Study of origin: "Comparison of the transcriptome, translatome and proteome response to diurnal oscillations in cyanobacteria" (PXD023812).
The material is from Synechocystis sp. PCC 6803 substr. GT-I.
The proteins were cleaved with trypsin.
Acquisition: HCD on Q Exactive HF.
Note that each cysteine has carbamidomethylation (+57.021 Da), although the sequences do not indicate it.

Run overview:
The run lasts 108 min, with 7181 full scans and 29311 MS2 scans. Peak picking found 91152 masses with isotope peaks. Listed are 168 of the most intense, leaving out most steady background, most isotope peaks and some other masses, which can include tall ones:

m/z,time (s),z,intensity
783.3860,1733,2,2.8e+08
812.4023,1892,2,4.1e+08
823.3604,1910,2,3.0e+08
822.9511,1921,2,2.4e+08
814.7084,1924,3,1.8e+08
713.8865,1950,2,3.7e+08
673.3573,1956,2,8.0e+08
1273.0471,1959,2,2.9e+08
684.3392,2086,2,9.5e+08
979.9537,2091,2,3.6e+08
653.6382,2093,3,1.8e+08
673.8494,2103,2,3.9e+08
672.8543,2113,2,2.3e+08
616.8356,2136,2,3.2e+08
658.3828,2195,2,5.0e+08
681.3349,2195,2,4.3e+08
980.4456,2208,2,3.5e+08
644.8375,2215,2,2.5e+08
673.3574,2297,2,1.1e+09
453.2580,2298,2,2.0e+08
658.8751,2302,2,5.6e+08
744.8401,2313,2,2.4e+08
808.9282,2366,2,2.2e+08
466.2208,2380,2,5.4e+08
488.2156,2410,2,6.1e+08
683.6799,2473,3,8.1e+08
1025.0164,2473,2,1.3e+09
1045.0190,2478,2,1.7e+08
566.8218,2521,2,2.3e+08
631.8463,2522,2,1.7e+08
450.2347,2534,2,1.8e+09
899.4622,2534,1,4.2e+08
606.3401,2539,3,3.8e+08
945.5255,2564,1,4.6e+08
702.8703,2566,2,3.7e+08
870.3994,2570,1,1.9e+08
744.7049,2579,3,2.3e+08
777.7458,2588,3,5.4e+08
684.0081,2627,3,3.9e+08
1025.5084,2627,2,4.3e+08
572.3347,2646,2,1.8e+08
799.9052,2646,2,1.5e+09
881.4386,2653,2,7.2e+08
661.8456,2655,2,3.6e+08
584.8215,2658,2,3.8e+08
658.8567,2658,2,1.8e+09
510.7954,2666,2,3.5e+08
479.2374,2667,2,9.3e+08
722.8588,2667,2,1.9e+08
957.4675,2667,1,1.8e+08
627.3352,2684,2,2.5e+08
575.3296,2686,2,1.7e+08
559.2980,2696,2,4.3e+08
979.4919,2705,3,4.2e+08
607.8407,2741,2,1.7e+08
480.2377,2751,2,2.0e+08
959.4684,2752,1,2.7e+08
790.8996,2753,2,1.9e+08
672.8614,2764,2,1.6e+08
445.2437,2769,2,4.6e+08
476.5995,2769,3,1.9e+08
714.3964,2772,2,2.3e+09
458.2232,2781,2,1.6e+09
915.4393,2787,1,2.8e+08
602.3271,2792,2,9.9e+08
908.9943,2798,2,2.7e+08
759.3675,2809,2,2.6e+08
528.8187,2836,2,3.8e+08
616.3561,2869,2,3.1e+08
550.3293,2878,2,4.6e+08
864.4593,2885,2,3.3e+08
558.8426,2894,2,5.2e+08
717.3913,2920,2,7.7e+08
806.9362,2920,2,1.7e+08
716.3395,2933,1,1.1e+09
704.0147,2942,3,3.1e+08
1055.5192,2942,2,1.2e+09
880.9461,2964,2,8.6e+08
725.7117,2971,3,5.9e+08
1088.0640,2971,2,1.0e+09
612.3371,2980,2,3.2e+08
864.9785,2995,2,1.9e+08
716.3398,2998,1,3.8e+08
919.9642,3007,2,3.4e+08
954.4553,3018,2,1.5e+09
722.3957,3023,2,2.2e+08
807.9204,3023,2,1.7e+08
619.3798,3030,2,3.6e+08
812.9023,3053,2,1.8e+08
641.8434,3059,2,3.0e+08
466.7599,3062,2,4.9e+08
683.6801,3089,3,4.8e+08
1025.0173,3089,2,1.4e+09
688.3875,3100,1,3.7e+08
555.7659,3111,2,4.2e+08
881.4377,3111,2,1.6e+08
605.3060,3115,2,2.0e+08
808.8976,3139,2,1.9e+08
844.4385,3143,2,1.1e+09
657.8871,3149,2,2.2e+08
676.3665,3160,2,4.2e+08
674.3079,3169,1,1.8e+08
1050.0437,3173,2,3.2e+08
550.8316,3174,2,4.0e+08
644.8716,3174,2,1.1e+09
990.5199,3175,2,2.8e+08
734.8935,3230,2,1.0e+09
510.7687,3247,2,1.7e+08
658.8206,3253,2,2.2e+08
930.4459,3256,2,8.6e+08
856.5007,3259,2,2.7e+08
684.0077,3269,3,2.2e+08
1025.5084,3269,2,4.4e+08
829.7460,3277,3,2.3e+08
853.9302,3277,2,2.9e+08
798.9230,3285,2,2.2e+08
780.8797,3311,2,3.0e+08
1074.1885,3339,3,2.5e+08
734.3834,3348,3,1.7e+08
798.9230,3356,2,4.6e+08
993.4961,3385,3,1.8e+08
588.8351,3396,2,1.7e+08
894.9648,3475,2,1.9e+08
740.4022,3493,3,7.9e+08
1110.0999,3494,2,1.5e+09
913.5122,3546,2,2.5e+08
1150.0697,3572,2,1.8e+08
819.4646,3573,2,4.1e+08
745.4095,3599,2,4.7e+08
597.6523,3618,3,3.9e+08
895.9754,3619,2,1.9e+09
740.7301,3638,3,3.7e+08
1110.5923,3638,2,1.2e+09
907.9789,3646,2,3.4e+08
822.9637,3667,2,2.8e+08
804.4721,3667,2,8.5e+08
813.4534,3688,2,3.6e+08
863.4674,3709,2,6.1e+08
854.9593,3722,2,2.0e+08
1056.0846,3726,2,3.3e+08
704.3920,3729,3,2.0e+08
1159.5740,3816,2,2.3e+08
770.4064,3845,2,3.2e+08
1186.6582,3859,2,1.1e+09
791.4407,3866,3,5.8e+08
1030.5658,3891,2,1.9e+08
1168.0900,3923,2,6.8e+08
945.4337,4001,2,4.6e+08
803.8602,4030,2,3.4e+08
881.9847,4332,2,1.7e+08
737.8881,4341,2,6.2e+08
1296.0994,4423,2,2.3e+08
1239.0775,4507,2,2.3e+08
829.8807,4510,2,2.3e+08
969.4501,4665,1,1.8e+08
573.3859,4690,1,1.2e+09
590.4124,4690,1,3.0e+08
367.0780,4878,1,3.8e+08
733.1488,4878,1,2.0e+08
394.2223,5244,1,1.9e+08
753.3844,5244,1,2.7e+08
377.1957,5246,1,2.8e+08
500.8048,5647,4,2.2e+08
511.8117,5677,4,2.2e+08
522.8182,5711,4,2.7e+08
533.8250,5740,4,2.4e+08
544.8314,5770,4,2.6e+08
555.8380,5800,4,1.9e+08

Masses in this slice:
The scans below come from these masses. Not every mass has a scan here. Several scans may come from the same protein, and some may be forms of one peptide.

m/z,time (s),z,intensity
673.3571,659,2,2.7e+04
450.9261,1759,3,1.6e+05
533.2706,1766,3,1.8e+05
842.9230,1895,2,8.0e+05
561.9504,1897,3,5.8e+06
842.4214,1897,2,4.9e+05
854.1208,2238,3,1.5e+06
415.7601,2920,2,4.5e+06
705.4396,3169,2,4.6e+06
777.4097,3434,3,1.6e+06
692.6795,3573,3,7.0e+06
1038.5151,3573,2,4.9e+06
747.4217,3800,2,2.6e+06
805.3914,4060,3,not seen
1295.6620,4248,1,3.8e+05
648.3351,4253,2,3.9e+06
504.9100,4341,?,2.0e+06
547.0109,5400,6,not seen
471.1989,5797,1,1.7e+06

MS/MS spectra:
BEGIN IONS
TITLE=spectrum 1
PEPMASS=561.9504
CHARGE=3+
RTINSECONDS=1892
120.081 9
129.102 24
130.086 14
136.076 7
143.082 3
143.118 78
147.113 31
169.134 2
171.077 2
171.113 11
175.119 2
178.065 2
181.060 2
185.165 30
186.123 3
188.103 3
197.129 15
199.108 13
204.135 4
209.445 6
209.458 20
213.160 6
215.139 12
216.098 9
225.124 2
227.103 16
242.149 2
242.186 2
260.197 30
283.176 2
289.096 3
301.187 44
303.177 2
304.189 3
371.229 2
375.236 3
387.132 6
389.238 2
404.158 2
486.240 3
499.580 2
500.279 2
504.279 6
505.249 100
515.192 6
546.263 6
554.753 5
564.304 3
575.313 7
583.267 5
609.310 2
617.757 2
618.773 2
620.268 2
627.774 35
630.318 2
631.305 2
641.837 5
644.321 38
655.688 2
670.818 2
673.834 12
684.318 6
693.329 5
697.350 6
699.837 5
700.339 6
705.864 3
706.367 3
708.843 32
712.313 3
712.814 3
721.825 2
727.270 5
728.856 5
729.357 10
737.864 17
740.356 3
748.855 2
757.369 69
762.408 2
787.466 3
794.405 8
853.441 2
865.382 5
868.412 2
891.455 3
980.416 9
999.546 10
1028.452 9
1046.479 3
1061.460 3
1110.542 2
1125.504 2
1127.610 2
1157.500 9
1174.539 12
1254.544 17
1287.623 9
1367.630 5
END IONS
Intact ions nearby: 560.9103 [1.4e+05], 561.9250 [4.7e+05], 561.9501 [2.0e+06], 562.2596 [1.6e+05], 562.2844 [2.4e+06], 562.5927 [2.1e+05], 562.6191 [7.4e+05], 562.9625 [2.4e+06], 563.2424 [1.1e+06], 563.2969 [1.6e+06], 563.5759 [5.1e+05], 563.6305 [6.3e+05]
Possible sequences:
1) GLPECQPDRLEEIK: confident
From: Glycine--tRNA ligase beta subunit (glyS, Q55690)
Annotated peaks:
* 147.113 = y1+
* 260.197 = y2+
* 389.238 = y3+
* 787.466 = y6+
* 999.546 = y8+
* 500.279 = y8++
* 1127.610 = y9+
* 564.304 = y9++
* 1287.623 = y10+
* 644.321 = y10++
* 708.843 = y11++
* 757.369 = y12++
* 505.249 = y12+++
* 171.113 = b2+
* 129.102 = y1-H2O+
* 130.086 = y1-NH3+
* 242.186 = y2-H2O+
* 371.229 = y3-H2O+
* 699.837 = y11-H2O++
* 748.855 = y12-NH3++
* 143.118 = a2+
* 387.132 = int PEC
* 515.192 = int PECQ
* 727.270 = int PECQPD
* 740.356 = int PDRLEE
* 700.339 = y11-H2O++ isotope

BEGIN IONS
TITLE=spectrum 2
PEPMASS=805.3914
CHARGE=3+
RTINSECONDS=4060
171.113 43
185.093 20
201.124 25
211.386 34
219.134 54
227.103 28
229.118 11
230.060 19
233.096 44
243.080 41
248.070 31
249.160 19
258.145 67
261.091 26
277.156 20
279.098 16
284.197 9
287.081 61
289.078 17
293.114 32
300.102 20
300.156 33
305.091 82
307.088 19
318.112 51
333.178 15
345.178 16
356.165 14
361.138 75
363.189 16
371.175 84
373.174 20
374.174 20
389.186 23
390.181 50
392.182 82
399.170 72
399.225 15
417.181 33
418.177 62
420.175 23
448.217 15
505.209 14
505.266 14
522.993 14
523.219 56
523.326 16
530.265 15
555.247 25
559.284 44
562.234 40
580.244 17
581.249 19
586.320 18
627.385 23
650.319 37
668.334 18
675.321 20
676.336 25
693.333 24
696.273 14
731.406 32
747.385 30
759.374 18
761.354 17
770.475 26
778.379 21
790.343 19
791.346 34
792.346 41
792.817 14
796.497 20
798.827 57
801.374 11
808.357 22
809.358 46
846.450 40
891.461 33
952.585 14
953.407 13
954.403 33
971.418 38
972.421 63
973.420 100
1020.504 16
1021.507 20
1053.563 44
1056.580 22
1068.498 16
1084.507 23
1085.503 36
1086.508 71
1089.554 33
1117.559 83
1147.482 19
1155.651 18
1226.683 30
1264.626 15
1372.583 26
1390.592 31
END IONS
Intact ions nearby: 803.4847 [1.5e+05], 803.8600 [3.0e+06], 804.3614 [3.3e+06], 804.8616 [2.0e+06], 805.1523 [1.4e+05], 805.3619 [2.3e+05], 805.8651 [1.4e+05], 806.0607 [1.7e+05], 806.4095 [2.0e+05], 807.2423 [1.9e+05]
Possible sequences:
1) ADLVTQMVYEFPELQGIM[+15.9949]GEK: fairly confident
From: Glycine--tRNA ligase beta subunit (glyS, Q55690)
Annotated peaks:
* 333.178 = y3+
* 650.319 = y6+
* 778.379 = y7+
* 891.461 = y8+
* 1020.504 = y9+
* 1117.559 = y10+
* 559.284 = y10++
* 1264.626 = y11+
* 300.156 = b3+
* 399.225 = b4+
* 759.374 = b7+
* 1021.507 = b9+
* 258.145 = y2-H2O+
* 586.320 = y6-CH4SO+
* 761.354 = y7-NH3+
* 1053.563 = y10-CH4SO+
Further peaks fit a co-eluting peptide: EMGVYLDYICSGLS, 2+, precursor 803.86. Ions: y2+ 219.134, b2+ 261.091, b3+ 318.112, y4+ 363.189, b4+ 417.181, y5+ 523.219, b5+ 580.244, b6+ 693.333, b7+ 808.357, b8+ 971.418, b9+ 1084.507

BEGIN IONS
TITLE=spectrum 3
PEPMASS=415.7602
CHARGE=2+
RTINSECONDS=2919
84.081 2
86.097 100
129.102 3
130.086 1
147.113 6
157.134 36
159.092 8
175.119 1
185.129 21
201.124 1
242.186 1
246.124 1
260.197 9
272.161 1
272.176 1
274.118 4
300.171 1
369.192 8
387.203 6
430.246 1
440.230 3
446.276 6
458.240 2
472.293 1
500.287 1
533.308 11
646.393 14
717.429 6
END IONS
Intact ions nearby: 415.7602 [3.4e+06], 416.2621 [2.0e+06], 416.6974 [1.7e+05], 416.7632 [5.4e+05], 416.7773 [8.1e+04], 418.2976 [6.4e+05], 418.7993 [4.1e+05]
Possible sequences:
1) LALSWLK: confident
From: Glycine--tRNA ligase beta subunit (glyS, Q55690)
Annotated peaks:
* 147.113 = y1+
* 260.197 = y2+
* 446.276 = y3+
* 533.308 = y4+
* 646.393 = y5+
* 717.429 = y6+
* 185.129 = b2+
* 129.102 = y1-H2O+
* 130.086 = y1-NH3+
* 242.186 = y2-H2O+
* 157.134 = a2+
* 201.124 = int LS
* 246.124 = int SW-CO
* 272.161 = int ALS
* 272.176 = int WL-CO
* 274.118 = int SW
* 300.171 = int WL
* 369.192 = int LSW-H2O
* 387.203 = int LSW
* 458.240 = int ALSW
* 500.287 = int LSWL
* 84.081 = immonium K-NH3
* 86.097 = immonium L/I
* 159.092 = immonium W

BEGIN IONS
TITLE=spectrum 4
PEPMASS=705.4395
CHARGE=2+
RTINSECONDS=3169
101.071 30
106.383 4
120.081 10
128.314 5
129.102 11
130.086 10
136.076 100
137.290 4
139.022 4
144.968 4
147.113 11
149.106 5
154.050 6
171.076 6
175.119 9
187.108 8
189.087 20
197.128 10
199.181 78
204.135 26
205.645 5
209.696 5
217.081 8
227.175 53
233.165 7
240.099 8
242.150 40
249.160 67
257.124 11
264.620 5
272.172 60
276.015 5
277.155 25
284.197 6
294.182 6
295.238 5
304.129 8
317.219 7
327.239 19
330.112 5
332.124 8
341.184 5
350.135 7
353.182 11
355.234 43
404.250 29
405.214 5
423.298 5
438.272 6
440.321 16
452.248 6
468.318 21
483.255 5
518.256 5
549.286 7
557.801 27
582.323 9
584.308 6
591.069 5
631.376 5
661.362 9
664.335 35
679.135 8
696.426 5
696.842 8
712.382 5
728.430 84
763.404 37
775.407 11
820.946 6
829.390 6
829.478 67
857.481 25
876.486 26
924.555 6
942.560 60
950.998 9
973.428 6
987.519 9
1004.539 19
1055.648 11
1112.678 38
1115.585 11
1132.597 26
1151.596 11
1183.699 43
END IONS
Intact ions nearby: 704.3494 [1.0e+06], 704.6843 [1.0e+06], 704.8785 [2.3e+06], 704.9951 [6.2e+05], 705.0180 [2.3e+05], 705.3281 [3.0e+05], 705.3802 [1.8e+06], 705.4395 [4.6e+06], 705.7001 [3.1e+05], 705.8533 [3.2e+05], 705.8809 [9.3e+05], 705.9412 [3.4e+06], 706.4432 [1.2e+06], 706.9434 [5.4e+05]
Possible sequences:
1) LLAGLLTPQSGLVK: confident
From: ABC transporter (sll1623, P73725)
Annotated peaks:
* 147.113 = y1+
* 631.376 = y6+
* 728.430 = y7+
* 829.478 = y8+
* 942.560 = y9+
* 1055.648 = y10+
* 1183.699 = y12+
* 227.175 = b2+
* 355.234 = b4+
* 468.318 = b5+
* 129.102 = y1-H2O+
* 130.086 = y1-NH3+
* 924.555 = y9-H2O+
* 199.181 = a2+
* 327.239 = a4+
* 440.321 = a5+
* 242.150 = int LAG
* 284.197 = int GLL
* 483.255 = int PQSGL
* 582.323 = int PQSGLV
* 101.071 = immonium Q
Further peaks fit a co-eluting peptide: YLQQLVMESLGK, 2+, precursor 704.88. Ions: y2+ 204.135, b2+ 277.155, y3+ 317.219, y4+ 404.250, b3+ 405.214, y6+ 664.335, y7+ 763.404, y8+ 876.486, y9+ 1004.539, y10+ 1132.597

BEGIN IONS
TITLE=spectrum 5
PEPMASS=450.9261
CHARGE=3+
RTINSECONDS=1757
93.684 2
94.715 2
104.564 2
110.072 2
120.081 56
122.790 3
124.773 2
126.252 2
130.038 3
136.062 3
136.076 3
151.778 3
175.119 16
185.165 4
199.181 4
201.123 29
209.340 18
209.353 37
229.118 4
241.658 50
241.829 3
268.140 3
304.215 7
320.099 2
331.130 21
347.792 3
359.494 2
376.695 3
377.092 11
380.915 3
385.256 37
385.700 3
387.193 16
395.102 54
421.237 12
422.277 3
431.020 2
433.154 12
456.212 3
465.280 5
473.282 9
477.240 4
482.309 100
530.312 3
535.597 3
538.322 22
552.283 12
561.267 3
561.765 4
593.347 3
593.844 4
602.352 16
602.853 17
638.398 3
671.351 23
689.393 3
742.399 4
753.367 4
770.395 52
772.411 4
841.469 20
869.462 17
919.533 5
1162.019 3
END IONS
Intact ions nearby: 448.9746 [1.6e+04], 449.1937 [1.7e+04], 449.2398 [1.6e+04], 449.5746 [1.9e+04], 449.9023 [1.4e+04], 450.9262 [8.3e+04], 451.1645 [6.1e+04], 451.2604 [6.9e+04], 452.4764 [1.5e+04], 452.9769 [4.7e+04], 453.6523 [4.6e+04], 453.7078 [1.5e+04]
Possible sequences:
1) FQRPPSGVPPIR: confident
From: Sll1089 protein (sll1089, P74251)
Annotated peaks:
* 175.119 = y1+
* 385.256 = y3+
* 482.309 = y4+
* 241.658 = y4++
* 638.398 = y6+
* 919.533 = y9+
* 538.322 = y10++
* 602.352 = y11++
* 770.395 = b7+
* 385.700 = b7++
* 869.462 = b8+
* 465.280 = y4-NH3+
* 593.347 = y11-H2O++
* 593.844 = y11-NH3++
* 753.367 = b7-NH3+
* 376.695 = b7-H2O++
* 742.399 = a7+
* 841.469 = a8+
* 120.081 = immonium F
* 602.853 = y11++ isotope

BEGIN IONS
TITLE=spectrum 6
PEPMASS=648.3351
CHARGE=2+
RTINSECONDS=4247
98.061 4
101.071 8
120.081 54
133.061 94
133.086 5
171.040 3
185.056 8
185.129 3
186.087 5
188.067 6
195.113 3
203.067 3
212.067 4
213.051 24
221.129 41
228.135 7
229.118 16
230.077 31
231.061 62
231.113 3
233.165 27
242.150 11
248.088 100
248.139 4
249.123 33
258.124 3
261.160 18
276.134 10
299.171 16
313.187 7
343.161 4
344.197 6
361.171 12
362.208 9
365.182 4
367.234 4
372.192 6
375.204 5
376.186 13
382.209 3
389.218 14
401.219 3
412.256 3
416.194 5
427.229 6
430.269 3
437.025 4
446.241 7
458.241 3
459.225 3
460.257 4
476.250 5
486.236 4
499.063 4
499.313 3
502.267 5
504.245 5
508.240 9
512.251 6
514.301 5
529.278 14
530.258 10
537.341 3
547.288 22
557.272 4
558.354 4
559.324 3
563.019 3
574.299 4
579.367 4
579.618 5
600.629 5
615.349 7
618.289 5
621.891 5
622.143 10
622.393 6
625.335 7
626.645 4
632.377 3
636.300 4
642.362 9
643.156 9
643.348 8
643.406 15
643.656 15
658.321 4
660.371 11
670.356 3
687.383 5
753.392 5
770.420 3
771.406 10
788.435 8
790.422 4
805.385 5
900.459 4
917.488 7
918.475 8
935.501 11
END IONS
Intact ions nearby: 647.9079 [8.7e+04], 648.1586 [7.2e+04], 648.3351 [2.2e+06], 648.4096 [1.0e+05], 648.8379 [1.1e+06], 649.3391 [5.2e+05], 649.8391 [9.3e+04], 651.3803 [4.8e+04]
Possible sequences:
1) TFLNALQFIDN: confident
From: Sll1089 protein (sll1089, P74251)
Annotated peaks:
* 133.061 = y1+
* 248.088 = y2+
* 361.171 = y3+
* 508.240 = y4+
* 636.300 = y5+
* 249.123 = b2+
* 362.208 = b3+
* 476.250 = b4+
* 547.288 = b5+
* 660.371 = b6+
* 788.435 = b7+
* 935.501 = b8+
* 230.077 = y2-H2O+
* 231.061 = y2-NH3+
* 343.161 = y3-H2O+
* 618.289 = y5-H2O+
* 231.113 = b2-H2O+
* 344.197 = b3-H2O+
* 458.241 = b4-H2O+
* 459.225 = b4-NH3+
* 529.278 = b5-H2O+
* 530.258 = b5-NH3+
* 642.362 = b6-H2O+
* 643.348 = b6-NH3+
* 770.420 = b7-H2O+
* 771.406 = b7-NH3+
* 917.488 = b8-H2O+
* 918.475 = b8-NH3+
* 221.129 = a2+
* 632.377 = a6+
* 185.129 = int AL
* 186.087 = int NA
* 228.135 = int LN
* 229.118 = int ID
* 233.165 = int FL-CO
* 242.150 = int LQ
* 248.139 = int QF-CO
* 261.160 = int FL
* 276.134 = int QF
* 299.171 = int LNA
* 313.187 = int ALQ
* 375.204 = int FLN
* 376.186 = int FID
* 389.218 = int LQF
* 412.256 = int LNAL
* 427.229 = int NALQ
* 446.241 = int FLNA
* 460.257 = int ALQF
* 504.245 = int QFID
* 101.071 = immonium Q
* 120.081 = immonium F

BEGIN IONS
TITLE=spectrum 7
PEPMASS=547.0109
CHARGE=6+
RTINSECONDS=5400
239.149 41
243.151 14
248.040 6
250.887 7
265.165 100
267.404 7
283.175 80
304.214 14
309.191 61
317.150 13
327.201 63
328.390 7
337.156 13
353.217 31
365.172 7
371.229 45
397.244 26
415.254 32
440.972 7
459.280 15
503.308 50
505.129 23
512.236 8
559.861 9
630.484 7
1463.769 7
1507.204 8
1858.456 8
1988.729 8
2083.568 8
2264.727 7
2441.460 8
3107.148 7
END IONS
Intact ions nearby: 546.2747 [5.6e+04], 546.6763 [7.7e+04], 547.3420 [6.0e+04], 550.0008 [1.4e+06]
Possible sequences: unassigned

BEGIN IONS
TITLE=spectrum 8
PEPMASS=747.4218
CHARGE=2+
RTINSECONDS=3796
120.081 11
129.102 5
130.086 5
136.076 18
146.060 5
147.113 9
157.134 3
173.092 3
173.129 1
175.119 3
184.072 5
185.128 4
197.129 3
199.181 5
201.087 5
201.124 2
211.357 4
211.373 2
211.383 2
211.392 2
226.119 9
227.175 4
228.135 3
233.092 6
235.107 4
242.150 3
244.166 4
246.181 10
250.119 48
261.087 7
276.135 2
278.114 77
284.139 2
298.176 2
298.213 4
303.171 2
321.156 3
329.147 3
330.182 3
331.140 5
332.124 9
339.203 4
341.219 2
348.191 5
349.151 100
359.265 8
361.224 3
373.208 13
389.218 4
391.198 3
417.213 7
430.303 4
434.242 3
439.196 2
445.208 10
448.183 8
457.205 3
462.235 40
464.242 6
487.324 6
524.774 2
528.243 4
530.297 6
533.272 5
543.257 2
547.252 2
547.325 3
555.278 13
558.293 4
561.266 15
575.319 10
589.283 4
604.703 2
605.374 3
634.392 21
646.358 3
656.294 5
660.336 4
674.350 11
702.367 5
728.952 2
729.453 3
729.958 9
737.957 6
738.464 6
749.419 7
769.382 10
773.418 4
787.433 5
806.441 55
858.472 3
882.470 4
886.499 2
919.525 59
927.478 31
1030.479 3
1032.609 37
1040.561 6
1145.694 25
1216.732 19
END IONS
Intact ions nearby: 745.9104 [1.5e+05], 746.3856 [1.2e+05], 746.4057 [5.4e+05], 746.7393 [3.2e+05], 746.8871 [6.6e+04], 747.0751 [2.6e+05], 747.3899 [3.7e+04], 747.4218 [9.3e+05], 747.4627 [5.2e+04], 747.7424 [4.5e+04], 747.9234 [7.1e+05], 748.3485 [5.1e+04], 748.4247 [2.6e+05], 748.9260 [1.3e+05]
Possible sequences:
1) NYALILGDFGAIVK: confident
From: Glycine--tRNA ligase beta subunit (glyS, Q55690)
Annotated peaks:
* 147.113 = y1+
* 246.181 = y2+
* 359.265 = y3+
* 430.303 = y4+
* 487.324 = y5+
* 634.392 = y6+
* 749.419 = y7+
* 806.441 = y8+
* 919.525 = y9+
* 1032.609 = y10+
* 1145.694 = y11+
* 1216.732 = y12+
* 278.114 = b2+
* 349.151 = b3+
* 462.235 = b4+
* 575.319 = b5+
* 129.102 = y1-H2O+
* 130.086 = y1-NH3+
* 261.087 = b2-NH3+
* 331.140 = b3-H2O+
* 332.124 = b3-NH3+
* 445.208 = b4-NH3+
* 558.293 = b5-NH3+
* 250.119 = a2+
* 321.156 = a3+
* 434.242 = a4+
* 547.325 = a5+
* 157.134 = int AL-CO
* 185.128 = int AL
* 199.181 = int LI-CO
* 227.175 = int LI
* 235.107 = int YA
* 242.150 = int GAI
* 276.135 = int FGA
* 298.213 = int ALI
* 341.219 = int GAIV
* 348.191 = int YAL
* 389.218 = int FGAI
* 120.081 = immonium F
* 136.076 = immonium Y

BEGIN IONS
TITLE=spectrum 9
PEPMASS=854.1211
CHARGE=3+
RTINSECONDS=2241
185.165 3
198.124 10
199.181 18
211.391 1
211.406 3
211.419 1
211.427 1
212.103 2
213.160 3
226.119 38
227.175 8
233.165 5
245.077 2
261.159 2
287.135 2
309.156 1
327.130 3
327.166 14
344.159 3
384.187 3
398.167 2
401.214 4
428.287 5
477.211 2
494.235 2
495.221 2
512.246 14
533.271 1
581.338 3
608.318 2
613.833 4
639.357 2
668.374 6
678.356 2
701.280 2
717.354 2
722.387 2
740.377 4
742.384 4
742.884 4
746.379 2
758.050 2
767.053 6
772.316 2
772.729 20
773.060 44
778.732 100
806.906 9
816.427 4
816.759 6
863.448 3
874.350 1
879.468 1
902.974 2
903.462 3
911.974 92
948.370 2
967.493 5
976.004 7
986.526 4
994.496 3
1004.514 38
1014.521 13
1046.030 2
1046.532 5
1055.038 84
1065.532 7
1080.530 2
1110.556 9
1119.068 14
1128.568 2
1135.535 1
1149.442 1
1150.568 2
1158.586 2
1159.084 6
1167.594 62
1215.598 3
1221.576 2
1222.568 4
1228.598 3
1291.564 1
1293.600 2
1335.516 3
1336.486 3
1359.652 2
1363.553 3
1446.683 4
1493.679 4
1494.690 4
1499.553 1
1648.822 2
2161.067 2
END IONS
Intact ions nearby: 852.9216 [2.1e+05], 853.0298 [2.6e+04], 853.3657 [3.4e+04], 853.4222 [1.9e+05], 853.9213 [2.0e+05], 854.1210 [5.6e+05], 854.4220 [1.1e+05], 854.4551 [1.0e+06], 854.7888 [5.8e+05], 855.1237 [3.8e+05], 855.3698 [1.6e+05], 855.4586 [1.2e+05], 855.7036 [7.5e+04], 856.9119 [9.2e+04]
Possible sequences:
1) ILPQTGQPIEQEAGGLSGQPIRDR: fairly confident
From: Dihydroorotate dehydrogenase (quinone) (pyrD, P74782)
Annotated peaks:
* 613.833 = y12++
* 678.356 = y13++
* 742.384 = y14++
* 806.906 = y15++
* 863.448 = y16++
* 911.974 = y17++
* 976.004 = y18++
* 1004.514 = y19++
* 1055.038 = y20++
* 1119.068 = y21++
* 746.379 = y21+++
* 1167.594 = y22++
* 778.732 = y22+++
* 816.427 = y23+++
* 227.175 = b2+
* 639.357 = y5-NH3+
* 902.974 = y17-H2O++
* 903.462 = y17-NH3++
* 967.493 = y18-NH3++
* 1046.030 = y20-H2O++
* 1046.532 = y20-NH3++
* 1110.556 = y21-NH3++
* 1158.586 = y22-H2O++
* 1159.084 = y22-NH3++
* 199.181 = a2+
* 198.124 = int PQ-CO
* 226.119 = int PQ
* 287.135 = int QTG
* 309.156 = int PQT-H2O
* 327.166 = int PQT
* 384.187 = int PQTG
* 512.246 = int PQTGQ
* 742.884 = y14++ isotope
* 816.759 = y23+++ isotope

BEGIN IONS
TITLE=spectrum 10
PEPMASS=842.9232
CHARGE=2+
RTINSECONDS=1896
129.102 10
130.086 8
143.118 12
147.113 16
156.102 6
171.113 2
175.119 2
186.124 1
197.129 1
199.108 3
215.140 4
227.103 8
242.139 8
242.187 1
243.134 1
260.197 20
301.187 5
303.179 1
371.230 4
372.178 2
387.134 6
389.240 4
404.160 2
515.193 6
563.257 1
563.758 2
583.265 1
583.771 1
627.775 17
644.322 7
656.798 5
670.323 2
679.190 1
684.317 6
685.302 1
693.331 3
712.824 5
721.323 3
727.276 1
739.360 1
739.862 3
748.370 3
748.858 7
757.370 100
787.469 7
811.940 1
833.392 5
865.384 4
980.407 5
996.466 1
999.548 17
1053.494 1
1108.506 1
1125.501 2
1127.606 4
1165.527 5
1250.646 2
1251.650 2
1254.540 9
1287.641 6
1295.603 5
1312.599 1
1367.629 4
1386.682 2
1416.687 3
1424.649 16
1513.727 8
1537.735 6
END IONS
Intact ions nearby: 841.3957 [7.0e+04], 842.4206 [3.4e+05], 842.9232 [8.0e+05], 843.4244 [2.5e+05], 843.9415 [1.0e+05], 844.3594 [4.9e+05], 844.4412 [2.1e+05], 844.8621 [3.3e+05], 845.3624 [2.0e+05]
Possible sequences:
1) GLPECQPDRLEEIK selected as M+1: confident
From: Glycine--tRNA ligase beta subunit (glyS, Q55690)
Annotated peaks:
* 147.113 = y1+
* 260.197 = y2+
* 389.240 = y3+
* 787.469 = y6+
* 999.548 = y8+
* 1127.606 = y9+
* 1287.641 = y10+
* 644.322 = y10++
* 1416.687 = y11+
* 1513.727 = y12+
* 757.370 = y12++
* 171.113 = b2+
* 685.302 = b6+
* 1295.603 = b11+
* 1424.649 = b12+
* 712.824 = b12++
* 1537.735 = b13+
* 129.102 = y1-H2O+
* 130.086 = y1-NH3+
* 242.187 = y2-H2O+
* 371.230 = y3-H2O+
* 748.370 = y12-H2O++
* 748.858 = y12-NH3++
* 143.118 = a2+
* 199.108 = int PE-CO
* 215.140 = int LE-CO
* 227.103 = int PE
* 243.134 = int LE
* 372.178 = int LEE
* 387.134 = int PEC
* 515.193 = int PECQ
* 727.276 = int PECQPD

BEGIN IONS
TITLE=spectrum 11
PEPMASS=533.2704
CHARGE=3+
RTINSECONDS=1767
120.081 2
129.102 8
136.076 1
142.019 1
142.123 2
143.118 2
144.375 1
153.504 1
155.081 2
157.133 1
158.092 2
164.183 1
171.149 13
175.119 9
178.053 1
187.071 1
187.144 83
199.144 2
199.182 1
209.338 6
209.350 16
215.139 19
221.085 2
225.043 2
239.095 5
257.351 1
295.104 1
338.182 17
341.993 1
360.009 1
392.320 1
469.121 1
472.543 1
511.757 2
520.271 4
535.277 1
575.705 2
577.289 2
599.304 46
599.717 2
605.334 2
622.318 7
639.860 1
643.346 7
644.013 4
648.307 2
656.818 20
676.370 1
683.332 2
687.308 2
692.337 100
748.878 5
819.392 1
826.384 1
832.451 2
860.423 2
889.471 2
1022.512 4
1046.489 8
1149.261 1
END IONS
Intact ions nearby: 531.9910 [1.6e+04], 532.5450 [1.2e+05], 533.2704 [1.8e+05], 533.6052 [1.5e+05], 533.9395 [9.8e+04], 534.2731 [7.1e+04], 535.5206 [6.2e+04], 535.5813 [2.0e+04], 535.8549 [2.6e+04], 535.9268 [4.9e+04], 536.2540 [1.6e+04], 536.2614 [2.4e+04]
Possible sequences:
1) TLAN[+0.9840]GTPVRGYEYR: confident
From: Slr1232 protein (slr1232, P73477)
Annotated peaks:
* 175.119 = y1+
* 338.182 = y2+
* 687.308 = y5+
* 520.271 = y8++
* 599.304 = y10++
* 656.818 = y11++
* 692.337 = y12++
* 748.878 = y13++
* 215.139 = b2+
* 158.092 = y1-NH3+
* 826.384 = y6-NH3+
* 1022.512 = y8-NH3+
* 511.757 = y8-NH3++
* 648.307 = y11-NH3++
* 683.332 = y12-H2O++
* 187.144 = a2+
* 187.071 = int AN[+0.9840]
* 136.076 = immonium Y

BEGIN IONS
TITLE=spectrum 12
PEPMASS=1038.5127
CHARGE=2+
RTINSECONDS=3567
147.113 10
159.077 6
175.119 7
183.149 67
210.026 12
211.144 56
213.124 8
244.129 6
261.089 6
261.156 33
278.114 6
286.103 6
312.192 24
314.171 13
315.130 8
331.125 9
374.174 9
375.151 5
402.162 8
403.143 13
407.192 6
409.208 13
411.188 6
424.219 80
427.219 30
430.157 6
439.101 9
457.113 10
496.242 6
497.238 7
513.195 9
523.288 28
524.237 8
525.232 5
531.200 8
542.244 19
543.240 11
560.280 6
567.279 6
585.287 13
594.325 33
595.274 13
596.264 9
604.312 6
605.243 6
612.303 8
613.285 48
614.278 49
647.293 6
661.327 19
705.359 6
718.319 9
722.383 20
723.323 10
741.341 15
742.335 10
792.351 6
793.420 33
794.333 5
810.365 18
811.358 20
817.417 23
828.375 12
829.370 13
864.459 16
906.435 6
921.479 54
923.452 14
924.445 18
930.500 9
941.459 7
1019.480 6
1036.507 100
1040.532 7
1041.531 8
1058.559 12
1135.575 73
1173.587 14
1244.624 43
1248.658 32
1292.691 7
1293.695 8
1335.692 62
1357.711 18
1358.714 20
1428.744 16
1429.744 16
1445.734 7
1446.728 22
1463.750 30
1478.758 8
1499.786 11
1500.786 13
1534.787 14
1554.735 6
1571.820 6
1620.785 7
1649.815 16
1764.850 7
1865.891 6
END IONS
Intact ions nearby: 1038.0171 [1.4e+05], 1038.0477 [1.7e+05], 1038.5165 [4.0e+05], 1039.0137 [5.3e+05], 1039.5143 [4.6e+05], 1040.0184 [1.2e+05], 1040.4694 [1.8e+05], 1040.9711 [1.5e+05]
Possible sequences:
1) IMEMAAAIADQLGVTEQQR selected as M+1: fairly confident
From: Glycine--tRNA ligase beta subunit (glyS, Q55690)
Annotated peaks:
* 175.119 = y1+
* 560.280 = y4+
* 661.327 = y5+
* 817.417 = y7+
* 930.500 = y8+
* 1058.559 = y9+
* 1173.587 = y10+
* 1244.624 = y11+
* 1357.711 = y12+
* 1428.744 = y13+
* 1499.786 = y14+
* 374.174 = b3+
* 647.293 = b6+
* 1041.531 = y9-NH3+
* 1358.714 = y12+ isotope
* 1429.744 = y13+ isotope
* 1500.786 = y14+ isotope

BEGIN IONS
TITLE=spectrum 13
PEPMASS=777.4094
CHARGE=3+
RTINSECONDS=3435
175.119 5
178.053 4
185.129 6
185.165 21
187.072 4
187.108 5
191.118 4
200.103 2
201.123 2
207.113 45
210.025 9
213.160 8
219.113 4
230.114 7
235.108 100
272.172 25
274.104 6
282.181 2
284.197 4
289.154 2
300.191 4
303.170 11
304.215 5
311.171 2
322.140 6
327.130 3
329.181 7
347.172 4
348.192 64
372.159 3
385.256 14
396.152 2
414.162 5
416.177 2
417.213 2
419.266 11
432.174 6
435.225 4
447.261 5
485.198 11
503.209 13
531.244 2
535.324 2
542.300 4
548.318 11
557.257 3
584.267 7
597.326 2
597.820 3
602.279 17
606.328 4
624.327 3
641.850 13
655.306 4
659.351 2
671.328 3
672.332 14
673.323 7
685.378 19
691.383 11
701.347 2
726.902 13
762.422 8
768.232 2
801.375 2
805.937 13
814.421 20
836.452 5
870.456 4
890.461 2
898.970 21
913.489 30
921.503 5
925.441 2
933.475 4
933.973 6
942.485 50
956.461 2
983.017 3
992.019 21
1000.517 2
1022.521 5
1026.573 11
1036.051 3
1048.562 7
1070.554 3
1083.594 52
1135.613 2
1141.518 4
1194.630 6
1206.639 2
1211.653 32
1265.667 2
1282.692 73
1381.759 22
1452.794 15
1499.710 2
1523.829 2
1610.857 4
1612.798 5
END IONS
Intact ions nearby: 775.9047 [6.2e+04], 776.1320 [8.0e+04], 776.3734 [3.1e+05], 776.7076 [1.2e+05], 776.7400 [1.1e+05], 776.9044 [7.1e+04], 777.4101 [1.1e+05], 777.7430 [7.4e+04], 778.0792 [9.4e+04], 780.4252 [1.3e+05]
Possible sequences:
1) YALVSGESAAVAQGIVEHYLPR: confident
From: Glycine--tRNA ligase beta subunit (glyS, Q55690)
Annotated peaks:
* 175.119 = y1+
* 272.172 = y2+
* 385.256 = y3+
* 548.318 = y4+
* 685.378 = y5+
* 814.421 = y6+
* 913.489 = y7+
* 1026.573 = y8+
* 1083.594 = y9+
* 542.300 = y9++
* 1211.653 = y10+
* 606.328 = y10++
* 1282.692 = y11+
* 641.850 = y11++
* 1381.759 = y12+
* 691.383 = y12++
* 1452.794 = y13+
* 726.902 = y13++
* 1523.829 = y14+
* 762.422 = y14++
* 1610.857 = y15+
* 805.937 = y15++
* 870.456 = y16++
* 898.970 = y17++
* 942.485 = y18++
* 992.019 = y19++
* 1048.562 = y20++
* 235.108 = b2+
* 348.192 = b3+
* 447.261 = b4+
* 1194.630 = y10-NH3+
* 597.326 = y10-H2O++
* 597.820 = y10-NH3++
* 1265.667 = y11-NH3+
* 890.461 = y17-NH3++
* 933.475 = y18-H2O++
* 933.973 = y18-NH3++
* 983.017 = y19-H2O++
* 207.113 = a2+
* 419.266 = a4+
* 185.129 = int AL
* 185.165 = int LV-CO
* 187.072 = int GE
* 187.108 = int VS
* 200.103 = int AQ
* 213.160 = int LV
* 230.114 = int SAA
* 274.104 = int SGE
* 282.181 = int LVS-H2O
* 284.197 = int ALV
* 300.191 = int LVS
* 329.181 = int SAAV

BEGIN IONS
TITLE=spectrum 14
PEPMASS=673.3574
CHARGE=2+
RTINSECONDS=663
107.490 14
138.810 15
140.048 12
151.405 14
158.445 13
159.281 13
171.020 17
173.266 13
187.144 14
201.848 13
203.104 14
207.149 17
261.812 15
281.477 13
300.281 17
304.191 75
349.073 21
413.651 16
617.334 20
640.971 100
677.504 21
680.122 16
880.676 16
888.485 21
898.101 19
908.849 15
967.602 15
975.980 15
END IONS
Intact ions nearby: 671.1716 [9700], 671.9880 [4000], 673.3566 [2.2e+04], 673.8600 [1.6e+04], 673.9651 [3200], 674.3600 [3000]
Possible sequences:
1) [+42.0106]-QIESKTNTNIR: tentative
2) QIESK[+42.0106]TNTNIR: doubtful
From: Uncharacterized transporter sll0355 (sll0355, P74436), if the peptide is right
Annotated peaks, assuming the first:
* 617.334 = y5+

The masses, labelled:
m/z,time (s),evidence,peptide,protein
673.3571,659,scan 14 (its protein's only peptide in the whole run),[+42.0106]-QIESKTNTNIR (uncertain),"sll0355, if the peptide is right (rests on one peptide)"
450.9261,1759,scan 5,FQRPPSGVPPIR,Sll1089 protein (P74251)
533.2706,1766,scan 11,TLAN[+0.9840]GTPVRGYEYR,Slr1232 protein (P73477)
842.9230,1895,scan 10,GLPECQPDRLEEIK selected as M+1,glyS
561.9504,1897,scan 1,GLPECQPDRLEEIK,glyS
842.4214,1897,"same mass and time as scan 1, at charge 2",GLPECQPDRLEEIK,glyS
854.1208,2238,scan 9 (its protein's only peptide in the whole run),ILPQTGQPIEQEAGGLSGQPIRDR,pyrD (rests on one peptide)
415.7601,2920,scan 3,LALSWLK,glyS
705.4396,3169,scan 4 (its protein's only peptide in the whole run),LLAGLLTPQSGLVK,ABC transporter (P73725) (rests on one peptide)
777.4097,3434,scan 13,YALVSGESAAVAQGIVEHYLPR,glyS
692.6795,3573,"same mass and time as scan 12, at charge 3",IMEMAAAIADQLGVTEQQR selected as M+1,glyS
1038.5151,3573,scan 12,IMEMAAAIADQLGVTEQQR selected as M+1,glyS
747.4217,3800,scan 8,NYALILGDFGAIVK,glyS
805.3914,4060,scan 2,ADLVTQMVYEFPELQGIM[+15.9949]GEK,glyS
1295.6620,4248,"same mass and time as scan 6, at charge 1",TFLNALQFIDN,Sll1089 protein (P74251)
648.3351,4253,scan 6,TFLNALQFIDN,Sll1089 protein (P74251)
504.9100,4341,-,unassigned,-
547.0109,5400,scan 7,unassigned,-
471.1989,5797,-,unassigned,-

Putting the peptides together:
- Scans 1, 2, 3, 8, 10, 12 and 13: 6 peptides of Glycine--tRNA ligase beta subunit (glyS, Q55690). These scans cover residues 60-73, 133-139, 370-388, 400-442 and 707-720 of its 722 residues.
- Scans 5 and 6: 2 peptides of Sll1089 protein (sll1089, P74251). These scans cover residues 49-60 and 203-213 of its 213 residues.